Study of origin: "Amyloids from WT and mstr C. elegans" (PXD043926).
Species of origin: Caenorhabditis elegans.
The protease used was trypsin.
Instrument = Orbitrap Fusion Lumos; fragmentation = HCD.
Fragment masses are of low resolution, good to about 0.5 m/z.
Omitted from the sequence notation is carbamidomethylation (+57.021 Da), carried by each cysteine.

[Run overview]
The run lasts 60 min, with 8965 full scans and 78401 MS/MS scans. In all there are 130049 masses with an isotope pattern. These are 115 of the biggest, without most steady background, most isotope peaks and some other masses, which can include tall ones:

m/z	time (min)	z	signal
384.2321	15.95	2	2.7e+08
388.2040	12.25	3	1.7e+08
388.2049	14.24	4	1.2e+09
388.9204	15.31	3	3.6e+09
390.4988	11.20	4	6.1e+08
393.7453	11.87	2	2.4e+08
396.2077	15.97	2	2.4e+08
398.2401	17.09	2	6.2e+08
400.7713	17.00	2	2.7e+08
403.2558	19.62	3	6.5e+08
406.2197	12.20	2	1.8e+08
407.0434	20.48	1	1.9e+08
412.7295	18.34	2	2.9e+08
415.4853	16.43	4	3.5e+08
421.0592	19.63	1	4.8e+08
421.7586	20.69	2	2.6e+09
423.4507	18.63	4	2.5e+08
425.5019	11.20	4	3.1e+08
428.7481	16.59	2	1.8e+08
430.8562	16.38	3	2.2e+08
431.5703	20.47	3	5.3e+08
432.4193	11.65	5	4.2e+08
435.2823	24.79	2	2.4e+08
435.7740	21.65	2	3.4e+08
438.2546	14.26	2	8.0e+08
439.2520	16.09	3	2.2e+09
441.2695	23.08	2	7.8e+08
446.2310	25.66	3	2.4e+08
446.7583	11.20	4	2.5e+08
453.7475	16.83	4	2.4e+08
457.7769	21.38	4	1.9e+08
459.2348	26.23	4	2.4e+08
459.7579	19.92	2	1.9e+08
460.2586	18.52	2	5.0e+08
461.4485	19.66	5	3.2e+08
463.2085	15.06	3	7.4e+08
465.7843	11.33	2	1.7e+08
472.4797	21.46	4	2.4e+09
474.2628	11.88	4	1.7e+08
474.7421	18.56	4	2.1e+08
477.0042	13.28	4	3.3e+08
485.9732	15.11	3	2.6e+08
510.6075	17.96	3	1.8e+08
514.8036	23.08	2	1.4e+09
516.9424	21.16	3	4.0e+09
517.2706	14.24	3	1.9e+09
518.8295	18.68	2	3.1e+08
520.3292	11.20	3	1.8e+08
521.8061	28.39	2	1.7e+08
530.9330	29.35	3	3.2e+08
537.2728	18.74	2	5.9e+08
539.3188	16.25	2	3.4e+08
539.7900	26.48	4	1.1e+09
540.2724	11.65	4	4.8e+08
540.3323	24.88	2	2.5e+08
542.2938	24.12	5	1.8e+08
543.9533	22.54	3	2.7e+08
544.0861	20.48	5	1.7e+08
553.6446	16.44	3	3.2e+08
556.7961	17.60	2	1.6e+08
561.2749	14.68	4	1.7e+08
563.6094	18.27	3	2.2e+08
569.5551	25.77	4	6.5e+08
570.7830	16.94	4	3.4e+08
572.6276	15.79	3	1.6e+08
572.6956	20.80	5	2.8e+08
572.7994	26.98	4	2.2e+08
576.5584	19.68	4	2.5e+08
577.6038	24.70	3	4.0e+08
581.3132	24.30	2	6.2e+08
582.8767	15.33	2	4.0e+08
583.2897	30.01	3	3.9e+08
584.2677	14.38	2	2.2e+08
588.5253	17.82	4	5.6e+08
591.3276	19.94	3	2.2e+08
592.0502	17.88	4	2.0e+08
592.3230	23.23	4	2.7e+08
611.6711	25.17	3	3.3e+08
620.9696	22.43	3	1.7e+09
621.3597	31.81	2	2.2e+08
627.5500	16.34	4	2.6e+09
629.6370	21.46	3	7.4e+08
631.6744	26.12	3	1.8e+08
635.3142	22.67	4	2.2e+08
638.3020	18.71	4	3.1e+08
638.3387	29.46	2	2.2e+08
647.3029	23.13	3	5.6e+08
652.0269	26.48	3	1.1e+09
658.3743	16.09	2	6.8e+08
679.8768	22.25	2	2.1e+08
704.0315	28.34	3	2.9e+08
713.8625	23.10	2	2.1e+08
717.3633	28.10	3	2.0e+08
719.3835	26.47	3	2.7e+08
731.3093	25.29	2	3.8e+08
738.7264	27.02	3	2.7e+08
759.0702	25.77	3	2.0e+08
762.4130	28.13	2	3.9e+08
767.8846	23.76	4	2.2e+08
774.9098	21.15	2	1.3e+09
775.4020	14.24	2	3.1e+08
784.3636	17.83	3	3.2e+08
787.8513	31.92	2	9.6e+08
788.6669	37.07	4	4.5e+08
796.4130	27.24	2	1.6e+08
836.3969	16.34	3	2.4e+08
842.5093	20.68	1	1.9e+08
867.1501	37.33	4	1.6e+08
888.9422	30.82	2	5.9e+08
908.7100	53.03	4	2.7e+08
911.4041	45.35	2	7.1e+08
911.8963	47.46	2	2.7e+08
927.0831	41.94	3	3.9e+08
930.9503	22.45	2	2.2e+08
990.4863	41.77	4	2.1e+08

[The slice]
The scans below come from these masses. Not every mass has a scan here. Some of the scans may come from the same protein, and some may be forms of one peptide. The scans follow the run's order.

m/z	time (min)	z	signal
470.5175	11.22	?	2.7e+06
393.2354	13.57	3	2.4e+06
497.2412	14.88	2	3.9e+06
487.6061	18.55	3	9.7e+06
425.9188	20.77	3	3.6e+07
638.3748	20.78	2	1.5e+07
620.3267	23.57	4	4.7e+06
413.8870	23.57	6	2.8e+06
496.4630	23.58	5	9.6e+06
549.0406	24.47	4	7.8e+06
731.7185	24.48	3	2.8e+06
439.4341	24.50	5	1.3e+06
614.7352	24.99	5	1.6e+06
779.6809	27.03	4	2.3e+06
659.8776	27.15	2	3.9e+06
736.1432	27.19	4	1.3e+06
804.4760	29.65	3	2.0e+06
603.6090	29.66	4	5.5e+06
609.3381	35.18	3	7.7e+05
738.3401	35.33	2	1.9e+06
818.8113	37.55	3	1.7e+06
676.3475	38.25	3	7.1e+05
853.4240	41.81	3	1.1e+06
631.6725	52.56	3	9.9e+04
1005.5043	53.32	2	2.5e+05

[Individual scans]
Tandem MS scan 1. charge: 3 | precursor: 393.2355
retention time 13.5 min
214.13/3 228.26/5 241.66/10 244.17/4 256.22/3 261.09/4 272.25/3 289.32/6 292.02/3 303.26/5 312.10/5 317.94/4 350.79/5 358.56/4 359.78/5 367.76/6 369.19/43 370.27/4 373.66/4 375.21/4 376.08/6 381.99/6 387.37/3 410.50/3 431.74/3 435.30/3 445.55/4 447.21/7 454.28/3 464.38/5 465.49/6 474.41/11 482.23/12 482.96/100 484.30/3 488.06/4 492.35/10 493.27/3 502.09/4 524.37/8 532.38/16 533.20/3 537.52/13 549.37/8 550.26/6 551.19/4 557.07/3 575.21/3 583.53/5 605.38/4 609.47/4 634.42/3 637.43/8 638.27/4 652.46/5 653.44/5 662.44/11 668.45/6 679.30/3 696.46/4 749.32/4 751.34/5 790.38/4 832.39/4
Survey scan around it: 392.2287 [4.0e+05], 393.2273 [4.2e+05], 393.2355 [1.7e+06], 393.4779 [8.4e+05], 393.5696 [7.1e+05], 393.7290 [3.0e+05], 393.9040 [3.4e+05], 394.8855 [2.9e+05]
Candidate sequences:
1. NVGRVGIIGHR [99%]
Source protein: Small ribosomal subunit protein eS4 (rps-4, Q9N3X2)
Fragment matches: y4^2 (241.66); y2 (312.10); y3 (369.19); y3 iso1 (370.27); y8^2 (454.28); y9-NH3^2 (474.41); y4 (482.23); y9^2 (482.96); y10^2 (532.38); b7 (696.46); y7 (751.34)

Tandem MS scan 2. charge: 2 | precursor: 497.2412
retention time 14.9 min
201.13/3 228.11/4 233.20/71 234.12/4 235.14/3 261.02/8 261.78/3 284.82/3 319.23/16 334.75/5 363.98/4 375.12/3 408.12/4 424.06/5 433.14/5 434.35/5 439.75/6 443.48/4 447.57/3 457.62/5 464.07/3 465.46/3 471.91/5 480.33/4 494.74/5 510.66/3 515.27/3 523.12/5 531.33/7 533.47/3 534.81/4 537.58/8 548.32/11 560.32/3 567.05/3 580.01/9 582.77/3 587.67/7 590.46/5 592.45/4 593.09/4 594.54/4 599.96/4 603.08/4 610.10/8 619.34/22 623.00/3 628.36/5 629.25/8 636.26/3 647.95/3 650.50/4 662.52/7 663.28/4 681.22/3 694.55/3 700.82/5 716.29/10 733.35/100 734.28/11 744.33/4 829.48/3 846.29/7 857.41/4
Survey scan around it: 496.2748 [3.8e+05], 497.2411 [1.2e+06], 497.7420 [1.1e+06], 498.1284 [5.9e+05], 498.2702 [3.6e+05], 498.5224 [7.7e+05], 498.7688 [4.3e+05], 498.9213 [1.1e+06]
Candidate sequences:
1. FINANDGSR [99%]
Source protein: MIR domain-containing protein (CELE_R12E2.13, O61793)
Fragment matches: a2 (233.20); b2 (261.02); y3 (319.23); y4 (434.35); y5 (548.32); b5 (560.32); y6 (619.34); y7-NH3 (716.29); y7 (733.35); y7 iso1 (734.28)

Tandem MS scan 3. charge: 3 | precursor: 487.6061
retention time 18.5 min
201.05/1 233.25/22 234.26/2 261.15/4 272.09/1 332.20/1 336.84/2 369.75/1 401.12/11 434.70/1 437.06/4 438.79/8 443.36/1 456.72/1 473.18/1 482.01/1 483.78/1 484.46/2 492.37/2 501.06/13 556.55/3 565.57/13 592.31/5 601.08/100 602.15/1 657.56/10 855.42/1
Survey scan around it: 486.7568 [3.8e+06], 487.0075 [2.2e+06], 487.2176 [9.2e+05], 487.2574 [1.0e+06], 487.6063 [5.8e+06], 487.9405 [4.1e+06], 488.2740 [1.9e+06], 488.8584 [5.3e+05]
Candidate sequences:
1. FIAEKAELMRPR [99%]
Source protein: Phosphoenolpyruvate carboxykinase [GTP] (pck-2, O02286)
Fragment matches: a2 (233.25); b2 (261.15); y6^2 or y10^3 (401.12); y7^2 (437.06); y11^3 (438.79); y8^2 (501.06); y9-H2O^2 (556.55); y9^2 (565.57); y10^2 (601.08); y11^2 (657.56)

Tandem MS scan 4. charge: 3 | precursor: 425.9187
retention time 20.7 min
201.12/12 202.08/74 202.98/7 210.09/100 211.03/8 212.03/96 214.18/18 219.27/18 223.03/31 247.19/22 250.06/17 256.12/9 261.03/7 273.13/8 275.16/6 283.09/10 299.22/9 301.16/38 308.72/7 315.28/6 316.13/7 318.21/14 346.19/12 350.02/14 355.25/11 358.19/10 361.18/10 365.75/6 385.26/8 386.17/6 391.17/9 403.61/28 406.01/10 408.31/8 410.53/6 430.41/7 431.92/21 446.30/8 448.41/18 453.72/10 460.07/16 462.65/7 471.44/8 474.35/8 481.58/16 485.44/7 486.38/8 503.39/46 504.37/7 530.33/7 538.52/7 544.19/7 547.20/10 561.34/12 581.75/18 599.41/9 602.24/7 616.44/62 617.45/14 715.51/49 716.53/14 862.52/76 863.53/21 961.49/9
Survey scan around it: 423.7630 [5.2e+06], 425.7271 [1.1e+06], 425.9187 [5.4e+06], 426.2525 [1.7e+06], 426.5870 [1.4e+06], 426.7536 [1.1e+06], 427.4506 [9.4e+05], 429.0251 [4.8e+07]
Candidate sequences:
1. ISNVFVIGKGNK [99%]
Source protein: Small ribosomal subunit protein eS4 (rps-4, Q9N3X2)
Fragment matches: b2 (201.12); y3-NH3 (301.16); y6^2 (308.72); b3 (315.28); y3 (318.21); y7^2 (358.19); y8^2 (431.92); y4 (446.30); y9^2 (481.58); y5-NH3 (486.38); y5 (503.39); y5 iso1 (504.37); y10^2 (538.52); b5 (561.34); y11^2 (581.75); y6-NH3 (599.41); y6 (616.44); y6 iso1 (617.45); y7 (715.51); y7 iso1 (716.53); y8 (862.52); y8 iso1 (863.53); y9 (961.49)

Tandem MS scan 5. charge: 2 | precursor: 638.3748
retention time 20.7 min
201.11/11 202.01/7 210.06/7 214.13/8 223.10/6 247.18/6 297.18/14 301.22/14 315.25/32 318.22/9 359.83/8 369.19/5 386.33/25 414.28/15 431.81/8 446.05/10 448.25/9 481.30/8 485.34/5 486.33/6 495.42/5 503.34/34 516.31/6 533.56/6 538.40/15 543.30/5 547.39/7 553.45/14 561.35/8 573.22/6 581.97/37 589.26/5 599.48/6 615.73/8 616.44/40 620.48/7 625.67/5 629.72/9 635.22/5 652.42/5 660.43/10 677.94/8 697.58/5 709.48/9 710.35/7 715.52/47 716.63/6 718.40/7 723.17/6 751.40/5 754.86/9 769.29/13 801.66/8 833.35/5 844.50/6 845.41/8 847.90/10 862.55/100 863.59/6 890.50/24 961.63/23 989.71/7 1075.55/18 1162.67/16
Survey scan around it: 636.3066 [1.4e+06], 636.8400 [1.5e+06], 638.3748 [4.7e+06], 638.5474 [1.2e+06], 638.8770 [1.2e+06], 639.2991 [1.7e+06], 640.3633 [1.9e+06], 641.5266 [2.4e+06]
The same neutral mass as scan 4, at another charge and at about the same time. The peaks in common include that scan's y6, y7, y8, y8^2, y9, y9^2, y10^2 and y11^2.
Candidate sequences:
1. ISNVFVIGKGNK [99%]
Source protein: Small ribosomal subunit protein eS4 (rps-4, Q9N3X2)
Fragment matches: b2 (201.11); b3-H2O (297.18); y3-NH3 (301.22); b3 (315.25); y3 (318.22); a4 (386.33); b4 (414.28); y8^2 (431.81); y9^2 (481.30); y5-H2O (485.34); y5-NH3 (486.33); y5 (503.34); y10^2 (538.40); b5-H2O (543.30); b5 (561.35); y11^2 (581.97); y6-NH3 (599.48); y6 (616.44); precursor-H2O^2 (629.72); b6 (660.43); y7 (715.52); y7 iso1 (716.63); y8-H2O (844.50); y8 (862.55); y8 iso1 (863.59); y9 (961.63); y10 (1075.55); y11 (1162.67)

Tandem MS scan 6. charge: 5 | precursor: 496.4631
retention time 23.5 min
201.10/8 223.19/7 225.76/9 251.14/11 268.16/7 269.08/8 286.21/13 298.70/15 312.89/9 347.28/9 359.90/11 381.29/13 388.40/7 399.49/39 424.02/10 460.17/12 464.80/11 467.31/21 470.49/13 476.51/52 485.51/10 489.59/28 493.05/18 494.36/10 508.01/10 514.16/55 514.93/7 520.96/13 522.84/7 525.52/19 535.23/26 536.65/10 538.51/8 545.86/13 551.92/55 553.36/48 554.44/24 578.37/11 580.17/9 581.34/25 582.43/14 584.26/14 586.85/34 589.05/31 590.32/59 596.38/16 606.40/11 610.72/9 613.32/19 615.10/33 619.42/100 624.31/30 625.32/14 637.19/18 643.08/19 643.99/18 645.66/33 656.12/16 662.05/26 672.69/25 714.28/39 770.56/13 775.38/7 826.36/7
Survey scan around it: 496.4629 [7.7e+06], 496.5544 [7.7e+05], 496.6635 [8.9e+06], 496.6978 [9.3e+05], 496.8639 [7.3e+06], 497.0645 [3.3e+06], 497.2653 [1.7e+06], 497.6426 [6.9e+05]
Candidate sequences:
1. ERLPGASDIIHIKDSAGHSFATR [99%]
Source protein: Small ribosomal subunit protein eS4 (rps-4, Q9N3X2)
Fragment matches: b2-H2O (268.16); b2 (286.21); b6^2 (312.89); y3 (347.28); y6^2 (359.90); b3-H2O (381.29); y7^2 (388.40); b3 (399.49); b9^2 or y13-H2O^3 (470.49); y13^3 (476.51); precursor-H2O^5 (493.05); y4 (494.36); y14^3 (514.16); y15^3 (551.92); b5 (553.36); y5 (581.34); y11^2 (589.05); y16^3 (590.32); b6-H2O (606.40); y17^3 (619.42); b6 (624.31); b6 iso1 (625.32); b12-H2O^2 or y18^3 (643.08); y12^2 (645.66); y13^2 (714.28); y14^2 (770.56); y7 (775.38); b8 (826.36)

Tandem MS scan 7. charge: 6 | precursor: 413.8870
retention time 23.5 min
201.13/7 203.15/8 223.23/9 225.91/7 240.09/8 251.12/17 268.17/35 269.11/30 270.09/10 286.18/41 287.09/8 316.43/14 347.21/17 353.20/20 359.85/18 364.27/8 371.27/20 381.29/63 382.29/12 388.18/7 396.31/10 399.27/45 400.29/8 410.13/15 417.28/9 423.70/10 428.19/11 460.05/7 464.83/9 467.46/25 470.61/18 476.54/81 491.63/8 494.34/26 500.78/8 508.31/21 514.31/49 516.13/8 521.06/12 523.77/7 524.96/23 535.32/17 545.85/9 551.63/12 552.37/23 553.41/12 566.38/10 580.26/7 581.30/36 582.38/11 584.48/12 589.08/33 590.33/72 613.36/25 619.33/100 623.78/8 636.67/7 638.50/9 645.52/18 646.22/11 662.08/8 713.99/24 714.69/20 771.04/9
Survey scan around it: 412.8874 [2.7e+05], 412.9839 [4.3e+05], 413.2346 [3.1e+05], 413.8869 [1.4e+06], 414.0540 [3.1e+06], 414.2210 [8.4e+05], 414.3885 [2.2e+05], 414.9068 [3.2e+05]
The same neutral mass as scan 6, in a different charge state and at about the same time. Recurring here: scan 6's y7^2, y11^2, y12^2, y13^2, y13^3, y14^3, y16^3 and y17^3.
Candidate sequences:
1. ERLPGASDIIHIKDSAGHSFATR [99%]
Source protein: Small ribosomal subunit protein eS4 (rps-4, Q9N3X2)
Fragment matches: b2-H2O (268.17); b2 (286.18); y3 (347.21); y6^2 (359.85); a3 (371.27); b3-H2O (381.29); b3-H2O iso1 (382.29); y7^2 (388.18); b3 (399.27); b3 iso1 (400.29); y8^2 (423.70); y13^3 (476.54); y4 (494.34); y14^3 (514.31); y10^2 (524.96); b5-H2O (535.32); y5 (581.30); y5 iso1 (582.38); y11^2 (589.08); y16^3 (590.33); y17^3 (619.33); y12^2 (645.52); y13^2 (713.99)

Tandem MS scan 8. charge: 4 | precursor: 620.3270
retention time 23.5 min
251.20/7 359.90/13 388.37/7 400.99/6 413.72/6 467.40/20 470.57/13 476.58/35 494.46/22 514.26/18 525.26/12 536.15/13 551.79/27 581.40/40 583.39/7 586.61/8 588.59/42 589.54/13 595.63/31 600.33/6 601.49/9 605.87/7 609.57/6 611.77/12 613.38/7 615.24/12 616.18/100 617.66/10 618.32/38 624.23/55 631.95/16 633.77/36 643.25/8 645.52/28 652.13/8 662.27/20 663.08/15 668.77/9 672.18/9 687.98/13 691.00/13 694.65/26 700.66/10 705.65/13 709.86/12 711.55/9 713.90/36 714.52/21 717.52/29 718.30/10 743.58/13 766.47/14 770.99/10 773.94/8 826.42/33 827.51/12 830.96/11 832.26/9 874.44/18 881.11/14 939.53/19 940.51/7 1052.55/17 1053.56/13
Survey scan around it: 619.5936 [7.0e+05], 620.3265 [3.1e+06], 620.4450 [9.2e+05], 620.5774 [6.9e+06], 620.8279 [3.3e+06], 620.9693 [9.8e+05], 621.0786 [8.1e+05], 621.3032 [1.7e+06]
Same neutral mass as scan 6, in a different charge state and at about the same time. The peaks in common include that scan's y6^2, y7^2, y11^2, y12^2, y13^2, y13^3, y14^3 and y15^3.
Candidate sequences:
1. ERLPGASDIIHIKDSAGHSFATR [99%]
Source protein: Small ribosomal subunit protein eS4 (rps-4, Q9N3X2)
Fragment matches: y6^2 (359.90); y7^2 (388.37); b8^2 (413.72); y9^2 (467.40); b9^2 or y13-H2O^3 (470.57); y13^3 (476.58); y4 (494.46); y14^3 (514.26); y15^3 (551.79); y5 (581.40); y11^2 (588.59); b11^2 (595.63); precursor-H2O^4 (616.18); b6 (624.23); b18^3 (633.77); y12^2 (645.52); b12^2 (652.13); b7 or b20^3 (711.55); y13^2 (713.90); b8 (826.42); b8 iso1 (827.51); b17^2 (881.11); b9 (939.53); b9 iso1 (940.51); b10 (1052.55); b10 iso1 (1053.56)

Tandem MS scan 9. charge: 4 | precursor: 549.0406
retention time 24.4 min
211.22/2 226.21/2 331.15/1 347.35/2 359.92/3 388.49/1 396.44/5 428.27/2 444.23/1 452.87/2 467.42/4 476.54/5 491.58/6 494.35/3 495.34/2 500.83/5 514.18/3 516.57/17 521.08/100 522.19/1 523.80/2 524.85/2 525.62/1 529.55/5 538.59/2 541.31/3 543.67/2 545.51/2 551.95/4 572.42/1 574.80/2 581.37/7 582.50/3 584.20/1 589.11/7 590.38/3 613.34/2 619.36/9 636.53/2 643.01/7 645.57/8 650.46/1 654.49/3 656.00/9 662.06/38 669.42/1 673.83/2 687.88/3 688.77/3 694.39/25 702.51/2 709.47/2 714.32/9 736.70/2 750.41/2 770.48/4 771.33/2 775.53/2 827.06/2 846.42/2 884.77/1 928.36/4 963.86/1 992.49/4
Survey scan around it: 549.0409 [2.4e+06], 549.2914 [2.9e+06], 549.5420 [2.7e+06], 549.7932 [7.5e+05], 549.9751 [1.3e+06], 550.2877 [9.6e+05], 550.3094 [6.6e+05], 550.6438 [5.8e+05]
Against scan 7, the neutral mass is about 285.15 Da lighter. Shared peaks include scan 7's y4, y5, y6^2, y10^2, y11^2, y12^2, y13^2 and y17^3.
Candidate sequences:
1. LPGASDIIHIKDSAGHSFATR [99%]
Source protein: Small ribosomal subunit protein eS4 (rps-4, Q9N3X2)
Fragment matches: b2 (211.22); y6^2 (359.92); b9^2 (452.87); y9^2 (467.42); y4 (494.35); y10-NH3^2 (516.57); y10^2 (524.85); b6 (541.31); y5 (581.37); y5 iso1 (582.50); y11^2 (589.11); y17^3 (619.36); y12^2 (645.57); b7 (654.49); y19^3 (662.06); y20^3 (694.39); y13^2 (714.32); y14^2 (770.48)

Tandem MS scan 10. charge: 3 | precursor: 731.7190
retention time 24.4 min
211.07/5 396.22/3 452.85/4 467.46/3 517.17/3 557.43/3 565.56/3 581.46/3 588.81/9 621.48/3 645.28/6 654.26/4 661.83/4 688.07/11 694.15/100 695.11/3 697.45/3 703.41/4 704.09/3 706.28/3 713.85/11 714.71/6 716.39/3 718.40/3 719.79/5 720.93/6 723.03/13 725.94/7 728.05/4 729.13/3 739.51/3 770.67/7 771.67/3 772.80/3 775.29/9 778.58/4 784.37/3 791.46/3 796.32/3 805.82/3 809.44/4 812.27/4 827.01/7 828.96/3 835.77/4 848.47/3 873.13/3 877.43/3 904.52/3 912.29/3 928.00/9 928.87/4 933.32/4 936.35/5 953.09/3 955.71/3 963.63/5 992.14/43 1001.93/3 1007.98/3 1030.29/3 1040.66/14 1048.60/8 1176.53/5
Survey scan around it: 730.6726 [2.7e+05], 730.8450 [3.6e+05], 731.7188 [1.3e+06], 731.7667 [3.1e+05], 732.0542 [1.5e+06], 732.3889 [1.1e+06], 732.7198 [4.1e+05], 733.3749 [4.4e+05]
The same neutral mass as scan 9, in a different charge state and at about the same time. Recurring here: scan 9's b2, b7, y11^2, y12^2, y13^2 and y20^3.
Candidate sequences:
1. LPGASDIIHIKDSAGHSFATR [99%]
Source protein: Small ribosomal subunit protein eS4 (rps-4, Q9N3X2)
Fragment matches: b2 (211.07); y11^2 (588.81); y12^2 (645.28); b7 (654.26); y20-H2O^3 (688.07); y20^3 (694.15); y13^2 (713.85); y6 (718.40); y7 (775.29); y15^2 (827.01); b9 (904.52); y17^2 (928.00); y9 (933.32); y18^2 (963.63); y19^2 (992.14); y20^2 (1040.66); y11 (1176.53)

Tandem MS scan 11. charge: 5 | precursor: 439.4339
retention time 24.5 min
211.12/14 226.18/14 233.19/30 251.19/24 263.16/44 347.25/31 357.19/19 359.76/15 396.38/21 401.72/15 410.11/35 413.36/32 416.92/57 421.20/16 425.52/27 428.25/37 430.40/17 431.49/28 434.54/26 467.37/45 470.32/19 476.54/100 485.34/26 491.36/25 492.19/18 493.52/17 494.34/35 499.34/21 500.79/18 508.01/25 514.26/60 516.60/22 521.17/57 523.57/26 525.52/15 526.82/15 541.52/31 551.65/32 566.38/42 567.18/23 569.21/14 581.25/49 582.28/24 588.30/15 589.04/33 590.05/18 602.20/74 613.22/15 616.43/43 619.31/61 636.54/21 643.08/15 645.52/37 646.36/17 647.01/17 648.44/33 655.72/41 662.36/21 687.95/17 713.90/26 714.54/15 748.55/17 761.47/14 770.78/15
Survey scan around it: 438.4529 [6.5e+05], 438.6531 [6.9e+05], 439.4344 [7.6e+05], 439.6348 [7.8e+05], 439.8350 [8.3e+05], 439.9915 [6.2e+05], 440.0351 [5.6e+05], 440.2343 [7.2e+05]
Same neutral mass as scan 9, in a different charge state and at about the same time. Recurring here: that scan's b2, y4, y5, y11^2, y12^2, y13^2, y14^2 and y17^3.
Candidate sequences:
1. LPGASDIIHIKDSAGHSFATR [99%]
Source protein: Small ribosomal subunit protein eS4 (rps-4, Q9N3X2)
Fragment matches: b2 (211.12); y3 (347.25); y13^3 (476.54); y4 (494.34); y14^3 (514.26); y5 (581.25); y5 iso1 (582.28); y11^2 (589.04); y17^3 (619.31); y12^2 (645.52); y13^2 (713.90); y14^2 (770.78)

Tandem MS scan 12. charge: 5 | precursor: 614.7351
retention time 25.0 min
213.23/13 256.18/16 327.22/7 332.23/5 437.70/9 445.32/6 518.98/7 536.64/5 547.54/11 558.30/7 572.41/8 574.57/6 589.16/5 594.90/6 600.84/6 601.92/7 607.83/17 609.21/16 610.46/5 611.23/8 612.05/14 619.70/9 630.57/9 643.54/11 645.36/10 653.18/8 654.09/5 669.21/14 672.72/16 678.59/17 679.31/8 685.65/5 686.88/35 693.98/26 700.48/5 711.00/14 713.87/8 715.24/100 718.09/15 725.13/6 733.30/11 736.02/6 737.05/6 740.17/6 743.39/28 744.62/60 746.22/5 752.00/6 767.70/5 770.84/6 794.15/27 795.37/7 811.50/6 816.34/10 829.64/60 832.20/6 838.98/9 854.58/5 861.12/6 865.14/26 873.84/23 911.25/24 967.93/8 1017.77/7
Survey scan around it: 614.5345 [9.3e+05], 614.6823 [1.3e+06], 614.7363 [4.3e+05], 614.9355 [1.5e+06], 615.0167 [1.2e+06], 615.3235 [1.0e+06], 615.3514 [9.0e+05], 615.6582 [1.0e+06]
Candidate sequences:
1. VLIAHRPPEREIWSFGSGYGGNSLLGKK isolated at M+1 [99%]
Source protein: Phosphoenolpyruvate carboxykinase [GTP] (pck-2, O02286)
Fragment matches: b2 (213.23); y3 (332.23); y4 (445.32); y10^2 (518.98); y11^2 or y16-H2O^3 (547.54); y5 (558.30); b16^3 (630.57); y6 (645.36); b18^3 (678.59); y8 (816.34); y16^2 (829.64)

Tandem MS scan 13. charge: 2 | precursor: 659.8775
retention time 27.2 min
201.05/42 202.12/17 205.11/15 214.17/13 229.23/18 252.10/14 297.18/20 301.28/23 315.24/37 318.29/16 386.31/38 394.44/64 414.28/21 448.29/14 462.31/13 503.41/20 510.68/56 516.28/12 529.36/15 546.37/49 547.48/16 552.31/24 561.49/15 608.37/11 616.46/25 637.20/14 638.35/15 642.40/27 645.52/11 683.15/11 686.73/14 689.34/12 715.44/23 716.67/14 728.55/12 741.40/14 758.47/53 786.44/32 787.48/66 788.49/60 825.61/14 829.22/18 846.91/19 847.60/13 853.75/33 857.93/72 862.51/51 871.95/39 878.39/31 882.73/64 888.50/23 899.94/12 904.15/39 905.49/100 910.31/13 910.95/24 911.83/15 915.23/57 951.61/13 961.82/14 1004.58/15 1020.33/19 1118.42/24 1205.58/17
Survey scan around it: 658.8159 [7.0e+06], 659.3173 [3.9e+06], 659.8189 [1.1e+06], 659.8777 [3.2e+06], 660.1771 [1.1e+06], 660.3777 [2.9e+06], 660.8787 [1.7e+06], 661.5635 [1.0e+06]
Compared with scan 5, this peptide measures about 43.01 Da heavier. Recurring here: that scan's b2, b3, b4, b5 and y3. Moved by the same mass: scan 5's y5 to 546.37, y7 to 758.47, y8 to 905.49, y9 to 1004.58, y10 to 1118.42.
Candidate sequences:
1. ISNVFVIGK(carb)GNK [75%]
Source protein: Small ribosomal subunit protein eS4 (rps-4, Q9N3X2), if the peptide is right
Fragment matches: b2 (201.05); b3-H2O (297.18); b3 (315.24); y3 (318.29); b4 (414.28); y5-NH3 (529.36); y5 (546.37); y5 iso1 (547.48); b5 (561.49); b6-H2O or y6-NH3 (642.40); y7-NH3 (741.40); y7 (758.47); y8-NH3 (888.50); y8 (905.49); y9 (1004.58); y10 (1118.42); y11 (1205.58)

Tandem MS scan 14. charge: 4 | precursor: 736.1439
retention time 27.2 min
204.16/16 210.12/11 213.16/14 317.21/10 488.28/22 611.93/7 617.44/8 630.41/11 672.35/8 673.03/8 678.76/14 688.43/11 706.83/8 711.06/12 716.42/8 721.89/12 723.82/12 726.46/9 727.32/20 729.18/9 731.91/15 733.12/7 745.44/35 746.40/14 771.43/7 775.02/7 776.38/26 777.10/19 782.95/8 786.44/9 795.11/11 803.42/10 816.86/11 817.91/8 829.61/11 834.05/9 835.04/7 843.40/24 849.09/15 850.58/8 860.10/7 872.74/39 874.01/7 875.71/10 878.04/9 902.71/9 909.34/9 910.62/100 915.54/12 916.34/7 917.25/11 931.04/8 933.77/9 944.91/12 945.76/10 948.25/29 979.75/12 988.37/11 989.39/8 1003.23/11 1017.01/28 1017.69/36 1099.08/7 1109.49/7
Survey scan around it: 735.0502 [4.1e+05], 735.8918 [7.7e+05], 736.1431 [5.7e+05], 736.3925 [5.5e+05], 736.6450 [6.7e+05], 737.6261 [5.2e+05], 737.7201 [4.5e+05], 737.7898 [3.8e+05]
Candidate sequences:
1. VLIAHRPPEREIWSFGSGYGGNSLLGK isolated at M+1 [99%]
Source protein: Phosphoenolpyruvate carboxykinase [GTP] (pck-2, O02286)
Fragment matches: y2 (204.16); b2 (213.16); y3 (317.21); y14^2 or b6-H2O (672.35); y7 (688.43); y8 (745.44); y8 iso1 (746.40); b14-H2O^2 (834.05); y23^3 (849.09); y24^3 (872.74); b24^3 (875.71); y25^3 (910.62); b16^2 (944.91); b17-H2O^2 (979.75); b18^2 (1017.01); y12 (1109.49)

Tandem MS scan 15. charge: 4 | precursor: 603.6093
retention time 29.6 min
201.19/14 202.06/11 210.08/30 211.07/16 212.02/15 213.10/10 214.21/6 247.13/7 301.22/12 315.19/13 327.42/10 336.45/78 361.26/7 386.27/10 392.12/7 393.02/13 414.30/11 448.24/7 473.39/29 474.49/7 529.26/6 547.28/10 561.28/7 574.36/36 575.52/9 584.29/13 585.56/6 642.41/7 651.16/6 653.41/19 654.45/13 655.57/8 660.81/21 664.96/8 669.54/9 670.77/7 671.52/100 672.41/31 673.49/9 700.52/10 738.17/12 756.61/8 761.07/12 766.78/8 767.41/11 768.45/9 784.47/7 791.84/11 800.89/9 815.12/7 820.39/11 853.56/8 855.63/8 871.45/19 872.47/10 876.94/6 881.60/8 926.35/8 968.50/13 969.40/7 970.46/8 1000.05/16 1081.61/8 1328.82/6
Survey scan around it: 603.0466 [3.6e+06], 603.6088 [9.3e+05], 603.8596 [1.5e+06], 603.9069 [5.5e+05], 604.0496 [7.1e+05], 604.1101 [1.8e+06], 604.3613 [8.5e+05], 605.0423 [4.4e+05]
Compared with scan 5, this peptide measures about 1135.67 Da heavier. Recurring here: scan 5's b2, b3, b4 and b5. Moved by the same mass, divided by the ion's charge: that scan's y8^2 to 1000.05 (y20^2 here).
Candidate sequences:
1. ISNVFVIGKGNKALVSLPTGAGIR [99%]
Source protein: Small ribosomal subunit protein eS4 (rps-4, Q9N3X2)
Fragment matches: b2 (201.19); b3 (315.19); y7^2 (336.45); a4 (386.27); y8^2 (393.02); b4 (414.30); y5 (473.39); y5 iso1 (474.49); y17^3 (547.28); b5 (561.28); y6 (574.36); y6 iso1 (575.52); y7-H2O (653.41); b13^2 (664.96); y7 (671.52); y7 iso1 (672.41); y22^3 (738.17); y8 (784.47); y16^2 (791.84); y17^2 (820.39); y9-H2O (853.56); y9 or b17^2 (871.45); y19^2 (926.35); y20^2 (1000.05); b13 (1328.82)

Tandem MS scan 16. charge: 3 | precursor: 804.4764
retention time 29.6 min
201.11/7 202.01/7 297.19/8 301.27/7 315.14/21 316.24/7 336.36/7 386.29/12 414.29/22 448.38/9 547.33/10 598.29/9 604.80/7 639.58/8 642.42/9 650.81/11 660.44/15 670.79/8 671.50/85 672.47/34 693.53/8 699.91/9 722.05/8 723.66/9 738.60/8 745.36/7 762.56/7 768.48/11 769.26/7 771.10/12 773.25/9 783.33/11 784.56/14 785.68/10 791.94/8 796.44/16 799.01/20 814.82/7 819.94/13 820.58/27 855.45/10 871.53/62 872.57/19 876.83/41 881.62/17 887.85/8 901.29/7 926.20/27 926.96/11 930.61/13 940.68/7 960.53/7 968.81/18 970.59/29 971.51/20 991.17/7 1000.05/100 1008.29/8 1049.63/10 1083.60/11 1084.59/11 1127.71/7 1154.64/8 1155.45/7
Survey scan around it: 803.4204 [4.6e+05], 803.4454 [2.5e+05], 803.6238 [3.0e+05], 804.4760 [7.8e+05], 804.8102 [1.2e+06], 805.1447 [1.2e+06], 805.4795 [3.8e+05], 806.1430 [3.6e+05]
Same neutral mass as scan 15, in a different charge state and at about the same time. Recurring here: scan 15's b4, y7, y7^2, y8, y17^2, y17^3, y19^2 and y20^2.
Candidate sequences:
1. ISNVFVIGKGNKALVSLPTGAGIR [99%]
Source protein: Small ribosomal subunit protein eS4 (rps-4, Q9N3X2)
Fragment matches: b2 (201.11); b3-H2O (297.19); b3 (315.14); y7^2 (336.36); a4 (386.29); b4 (414.29); y17^3 (547.33); b6 (660.44); y7 (671.50); y7 iso1 (672.47); y21^3 (699.91); b15^2 (771.10); y8 (784.56); y17^2 (819.94); y9 (871.53); y9 iso1 (872.57); y18^2 (876.83); y19^2 (926.20); a9 (930.61); b9-H2O (940.68); y10 (970.59); y10 iso1 (971.51); y20^2 (1000.05); y11 (1083.60); y12 (1154.64); y12 iso1 (1155.45)

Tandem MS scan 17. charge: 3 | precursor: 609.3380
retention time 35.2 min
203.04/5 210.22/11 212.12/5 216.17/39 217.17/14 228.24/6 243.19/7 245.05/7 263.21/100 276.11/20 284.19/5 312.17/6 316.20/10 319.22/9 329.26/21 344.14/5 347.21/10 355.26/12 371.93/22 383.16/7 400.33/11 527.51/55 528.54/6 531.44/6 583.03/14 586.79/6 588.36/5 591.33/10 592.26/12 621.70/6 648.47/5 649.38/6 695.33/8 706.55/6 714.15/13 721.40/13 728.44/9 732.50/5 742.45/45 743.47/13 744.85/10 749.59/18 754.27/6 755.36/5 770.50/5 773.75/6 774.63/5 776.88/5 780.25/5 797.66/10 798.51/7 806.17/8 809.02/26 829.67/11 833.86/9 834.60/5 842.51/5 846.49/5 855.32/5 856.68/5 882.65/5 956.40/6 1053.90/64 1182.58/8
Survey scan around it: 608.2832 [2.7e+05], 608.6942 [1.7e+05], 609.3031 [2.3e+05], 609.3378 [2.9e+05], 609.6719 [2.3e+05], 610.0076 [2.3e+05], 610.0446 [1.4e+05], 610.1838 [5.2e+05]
Candidate sequences:
1. TNLAMLEPTLPGWKVR [99%]
Source protein: Phosphoenolpyruvate carboxykinase [GTP] (pck-2, O02286)
Fragment matches: b2 (216.17); b3-NH3 (312.17); b3 (329.26); y6^2 (371.93); b4-NH3 (383.16); b4 (400.33); y9^2 (527.51); b5 (531.44); y4 (588.36); b11^2 (591.33); y10^2 (592.26); y11^2 (648.47); y12^2 (714.15); y6 (742.45); y6 iso1 (743.47); y13^2 (749.59); b14^2 (776.88); y14^2 (806.17); y10 (1182.58)

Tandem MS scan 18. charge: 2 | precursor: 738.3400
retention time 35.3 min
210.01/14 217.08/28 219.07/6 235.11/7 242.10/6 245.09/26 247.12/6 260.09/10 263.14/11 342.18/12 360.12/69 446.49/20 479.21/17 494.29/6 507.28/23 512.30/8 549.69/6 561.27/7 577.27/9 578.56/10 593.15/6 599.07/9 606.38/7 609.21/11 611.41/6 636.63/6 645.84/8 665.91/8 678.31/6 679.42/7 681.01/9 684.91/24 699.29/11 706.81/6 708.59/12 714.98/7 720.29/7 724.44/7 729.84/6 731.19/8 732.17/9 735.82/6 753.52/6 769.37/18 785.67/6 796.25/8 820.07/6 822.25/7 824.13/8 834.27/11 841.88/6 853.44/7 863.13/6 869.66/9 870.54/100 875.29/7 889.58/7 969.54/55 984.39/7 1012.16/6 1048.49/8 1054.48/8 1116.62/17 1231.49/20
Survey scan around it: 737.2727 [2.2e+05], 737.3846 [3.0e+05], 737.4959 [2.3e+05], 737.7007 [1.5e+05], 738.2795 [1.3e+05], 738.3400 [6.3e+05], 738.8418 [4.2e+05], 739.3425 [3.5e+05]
Candidate sequences:
1. DEDFVTCYSVLK [99%]
Source protein: MIR domain-containing protein (CELE_R12E2.13, O61793)
Fragment matches: a2 (217.08); b2 (245.09); y2 (260.09); b3-H2O or y3-NH3 (342.18); b3 (360.12); y4 (446.49); a4 (479.21); b4 (507.28); b5 (606.38); y5 (609.21); y11^2 (681.01); y6 (769.37); y7-NH3 (853.44); y7 (870.54); y8 (969.54); y9 (1116.62); y10 (1231.49)

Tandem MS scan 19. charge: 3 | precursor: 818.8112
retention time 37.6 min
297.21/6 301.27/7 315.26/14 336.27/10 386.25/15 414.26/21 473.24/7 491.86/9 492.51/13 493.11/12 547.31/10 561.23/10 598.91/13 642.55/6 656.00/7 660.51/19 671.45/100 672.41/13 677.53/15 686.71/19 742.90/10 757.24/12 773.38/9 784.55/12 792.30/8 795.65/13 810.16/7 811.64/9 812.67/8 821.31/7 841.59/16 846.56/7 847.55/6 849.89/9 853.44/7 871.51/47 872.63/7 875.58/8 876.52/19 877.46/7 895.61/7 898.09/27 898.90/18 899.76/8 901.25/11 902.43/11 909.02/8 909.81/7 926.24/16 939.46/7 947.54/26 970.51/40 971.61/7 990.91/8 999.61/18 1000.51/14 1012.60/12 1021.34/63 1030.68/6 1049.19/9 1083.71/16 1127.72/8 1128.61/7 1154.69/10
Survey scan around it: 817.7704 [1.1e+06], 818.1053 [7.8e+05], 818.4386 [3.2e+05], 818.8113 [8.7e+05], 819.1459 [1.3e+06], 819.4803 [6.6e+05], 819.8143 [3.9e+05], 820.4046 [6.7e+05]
Compared with scan 15, the neutral mass is about 43.00 Da heavier. The peaks in common include scan 15's b3, b4, y5, y7, y7^2 and y8. Shifted by that mass, divided by the ion's charge: that scan's b13^2 to 686.71, y17^2 to 841.59, y19^2 to 947.54, y20^2 to 1021.34.
Candidate sequences:
1. ISNVFVIGKGNK(carb)ALVSLPTGAGIR [65%]
2. ISNVFVIGK(carb)GNKALVSLPTGAGIR [25%]
Source protein: Small ribosomal subunit protein eS4 (rps-4, Q9N3X2)
Fragment matches (first sequence): b3-H2O (297.21); b3 (315.26); y7^2 (336.27); a4 (386.25); b4 (414.26); y5 (473.24); b6 (660.51); y7 (671.45); y7 iso1 (672.41); b13-H2O^2 (677.53); b13^2 (686.71); b14^2 (742.90); b7 (773.38); y8 (784.55); y17^2 (841.59); y9 (871.51); y9 iso1 (872.63); y18^2 (898.09); y19^2 (947.54); y10 (970.51); y10 iso1 (971.61); y20^2 (1021.34); y11 (1083.71); y22^2 (1127.72); y12 (1154.69)

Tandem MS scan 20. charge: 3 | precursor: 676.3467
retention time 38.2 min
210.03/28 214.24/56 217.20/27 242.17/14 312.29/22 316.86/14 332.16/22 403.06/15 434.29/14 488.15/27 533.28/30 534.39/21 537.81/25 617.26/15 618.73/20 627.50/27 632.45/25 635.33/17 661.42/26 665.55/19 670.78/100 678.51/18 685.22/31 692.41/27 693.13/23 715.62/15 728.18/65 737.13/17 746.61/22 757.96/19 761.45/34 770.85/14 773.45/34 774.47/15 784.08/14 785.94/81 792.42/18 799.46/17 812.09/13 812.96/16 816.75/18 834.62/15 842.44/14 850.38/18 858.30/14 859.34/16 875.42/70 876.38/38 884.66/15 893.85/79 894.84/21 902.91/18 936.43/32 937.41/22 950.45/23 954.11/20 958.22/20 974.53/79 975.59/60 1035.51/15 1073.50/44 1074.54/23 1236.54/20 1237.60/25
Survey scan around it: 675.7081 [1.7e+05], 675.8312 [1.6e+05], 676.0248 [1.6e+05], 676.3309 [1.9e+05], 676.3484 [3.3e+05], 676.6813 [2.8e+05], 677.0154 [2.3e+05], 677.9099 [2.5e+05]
Candidate sequences:
1. QISEDAFYVVNEVVMKR [99%]
Source protein: Phosphoenolpyruvate carboxykinase [GTP] (pck-2, O02286)
Fragment matches: a2 (214.24); b2 (242.17); y5^2 (316.86); y3 (434.29); y4 (533.28); y9^2 (537.81); y10^2 (618.73); y5 (632.45); y11^2 (692.41); y12^2 (728.18); y6 (761.45); y14^2 (850.38); y7 (875.42); y7 iso1 (876.38); y15^2 (893.85); b8-H2O (936.43); b8-H2O iso1 (937.41); y16^2 (950.45); y8 (974.53); y8 iso1 (975.59); y9 (1073.50); y9 iso1 (1074.54); y10 (1236.54)

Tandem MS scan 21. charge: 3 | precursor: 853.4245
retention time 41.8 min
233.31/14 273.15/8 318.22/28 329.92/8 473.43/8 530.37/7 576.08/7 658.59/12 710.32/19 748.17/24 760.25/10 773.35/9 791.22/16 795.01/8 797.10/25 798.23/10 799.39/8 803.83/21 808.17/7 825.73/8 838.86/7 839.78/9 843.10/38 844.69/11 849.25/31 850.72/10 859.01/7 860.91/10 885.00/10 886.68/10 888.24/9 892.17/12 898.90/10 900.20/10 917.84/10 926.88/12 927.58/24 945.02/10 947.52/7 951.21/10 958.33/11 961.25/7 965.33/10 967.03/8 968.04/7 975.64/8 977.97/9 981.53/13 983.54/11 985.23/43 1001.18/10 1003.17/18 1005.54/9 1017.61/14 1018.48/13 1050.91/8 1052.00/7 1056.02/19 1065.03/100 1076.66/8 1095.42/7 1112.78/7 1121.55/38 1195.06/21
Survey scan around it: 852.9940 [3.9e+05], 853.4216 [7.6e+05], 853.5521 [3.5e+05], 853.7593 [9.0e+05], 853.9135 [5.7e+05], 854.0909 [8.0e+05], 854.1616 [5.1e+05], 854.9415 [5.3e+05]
Candidate sequences:
1. GIFICDGSQHEADELIDKLIER [90%]
Source protein: Phosphoenolpyruvate carboxykinase [GTP] (pck-2, O02286)
Fragment matches: b3 (318.22); y5^2 (329.92); y4 (530.37); y5 or b12^2 (658.59); y18^3 (710.32); y6 (773.35); y13^2 (791.22); y7 (886.68); y15^2 (898.90); y16^2 (926.88); b17^2 (951.21); y17-H2O^2 (975.64); y8-H2O (981.53); y20^2 (1195.06)

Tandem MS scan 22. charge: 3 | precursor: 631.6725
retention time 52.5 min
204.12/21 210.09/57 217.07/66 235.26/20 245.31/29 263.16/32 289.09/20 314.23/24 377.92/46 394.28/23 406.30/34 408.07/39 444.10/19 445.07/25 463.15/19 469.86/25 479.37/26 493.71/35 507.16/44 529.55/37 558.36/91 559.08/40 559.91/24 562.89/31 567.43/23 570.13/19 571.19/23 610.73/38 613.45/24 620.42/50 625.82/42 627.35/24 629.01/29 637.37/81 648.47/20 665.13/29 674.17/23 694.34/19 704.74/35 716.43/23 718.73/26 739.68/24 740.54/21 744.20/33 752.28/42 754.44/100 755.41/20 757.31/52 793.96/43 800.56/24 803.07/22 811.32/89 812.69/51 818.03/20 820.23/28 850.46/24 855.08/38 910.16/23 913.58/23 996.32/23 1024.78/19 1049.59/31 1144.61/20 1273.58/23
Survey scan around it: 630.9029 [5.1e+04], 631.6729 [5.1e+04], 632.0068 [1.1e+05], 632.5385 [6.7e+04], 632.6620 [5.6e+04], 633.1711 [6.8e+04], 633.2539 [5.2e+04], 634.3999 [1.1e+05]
Candidate sequences:
1. IMYVIPFSMGPVGGPLSK [90%]
Source protein: Phosphoenolpyruvate carboxykinase [GTP] (pck-2, O02286)
Fragment matches: a2 (217.07); y8^2 (377.92); y9^2 (406.30); b3 (408.07); y4 (444.10); b4 (507.16); y6 (558.36); b10^2 (570.13); b5 (620.42); precursor-H2O^3 (625.82); y13^2 (637.37); y14^2 (694.34); b14-H2O^2 (716.43); y8 (754.44); y8 iso1 (755.41); y9 (811.32); y13 (1273.58)

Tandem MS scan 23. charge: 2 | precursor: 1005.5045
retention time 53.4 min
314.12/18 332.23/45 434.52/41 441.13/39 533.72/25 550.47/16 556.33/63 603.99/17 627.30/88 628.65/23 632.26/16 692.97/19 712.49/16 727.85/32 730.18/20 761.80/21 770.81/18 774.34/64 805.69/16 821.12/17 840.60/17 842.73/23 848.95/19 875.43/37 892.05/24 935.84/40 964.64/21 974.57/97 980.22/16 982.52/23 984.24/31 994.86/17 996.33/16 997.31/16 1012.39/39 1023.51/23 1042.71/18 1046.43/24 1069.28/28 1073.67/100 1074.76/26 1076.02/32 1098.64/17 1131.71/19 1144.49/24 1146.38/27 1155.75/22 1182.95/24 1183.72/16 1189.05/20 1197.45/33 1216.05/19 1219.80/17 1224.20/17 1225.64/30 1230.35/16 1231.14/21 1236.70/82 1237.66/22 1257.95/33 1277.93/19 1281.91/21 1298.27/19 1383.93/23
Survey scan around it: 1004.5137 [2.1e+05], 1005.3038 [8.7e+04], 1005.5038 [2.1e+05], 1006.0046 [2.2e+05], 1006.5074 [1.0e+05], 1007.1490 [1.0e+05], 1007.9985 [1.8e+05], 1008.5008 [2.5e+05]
Compared with scan 20, this peptide measures about 17.02 Da lighter. Recurring here: that scan's y3, y5, y7, y8, y9, y10 and y12^2.
Candidate sequences:
1. (pyro)-QISEDAFYVVNEVVMKR [99%]
Source protein: Phosphoenolpyruvate carboxykinase [GTP] (pck-2, O02286)
Fragment matches: y3 (434.52); b4 (441.13); b5 (556.33); b6 (627.30); y5 (632.26); y12^2 (727.85); b7 (774.34); y7 (875.43); y8 (974.57); precursor-H2O^2 (996.33); y9 (1073.67); y9 iso1 (1074.76); y10 (1236.70); y10 iso1 (1237.66); y11 (1383.93)

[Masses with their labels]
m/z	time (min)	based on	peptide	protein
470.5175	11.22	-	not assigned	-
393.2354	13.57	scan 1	NVGRVGIIGHR	rps-4
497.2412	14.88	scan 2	FINANDGSR	MIR domain-containing protein (O61793)
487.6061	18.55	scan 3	FIAEKAELMRPR	pck-2
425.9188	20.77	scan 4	ISNVFVIGKGNK	rps-4
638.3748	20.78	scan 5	ISNVFVIGKGNK	rps-4
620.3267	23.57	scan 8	ERLPGASDIIHIKDSAGHSFATR	rps-4
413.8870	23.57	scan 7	ERLPGASDIIHIKDSAGHSFATR	rps-4
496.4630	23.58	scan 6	ERLPGASDIIHIKDSAGHSFATR	rps-4
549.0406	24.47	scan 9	LPGASDIIHIKDSAGHSFATR	rps-4
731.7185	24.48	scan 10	LPGASDIIHIKDSAGHSFATR	rps-4
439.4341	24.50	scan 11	LPGASDIIHIKDSAGHSFATR	rps-4
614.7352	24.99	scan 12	VLIAHRPPEREIWSFGSGYGGNSLLGKK isolated at M+1	pck-2
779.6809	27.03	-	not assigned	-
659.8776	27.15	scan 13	ISNVFVIGK(carb)GNK (uncertain)	rps-4, if the peptide is right
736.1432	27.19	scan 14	VLIAHRPPEREIWSFGSGYGGNSLLGK isolated at M+1	pck-2
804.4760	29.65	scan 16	ISNVFVIGKGNKALVSLPTGAGIR	rps-4
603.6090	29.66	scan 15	ISNVFVIGKGNKALVSLPTGAGIR	rps-4
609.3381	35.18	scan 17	TNLAMLEPTLPGWKVR	pck-2
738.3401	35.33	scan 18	DEDFVTCYSVLK	MIR domain-containing protein (O61793)
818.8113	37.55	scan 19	ISNVFVIGKGNK(carb)ALVSLPTGAGIR (site uncertain)	rps-4
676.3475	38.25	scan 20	QISEDAFYVVNEVVMKR	pck-2
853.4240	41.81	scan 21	GIFICDGSQHEADELIDKLIER	pck-2
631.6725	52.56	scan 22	IMYVIPFSMGPVGGPLSK	pck-2
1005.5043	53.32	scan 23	(pyro)-QISEDAFYVVNEVVMKR	pck-2

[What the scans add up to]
- Scans 1, 4, 5, 6, 7, 8, 9, 10, 11, 15, 16 and 19: 5 peptides of Small ribosomal subunit protein eS4 (rps-4, Q9N3X2). These scans cover residues 187-244 of its 259 residues. Scan 13 may belong here too.
- Scans 2 and 18: 2 peptides of MIR domain-containing protein (CELE_R12E2.13, O61793). These scans cover residues 22-42 of its 206 residues.
- Scans 3, 12, 14, 17, 20, 21, 22 and 23: 7 peptides of Phosphoenolpyruvate carboxykinase [GTP] (pck-2, O02286). These scans cover residues 23-39, 60-93, 169-186, 248-275 and 322-337 of its 654 residues.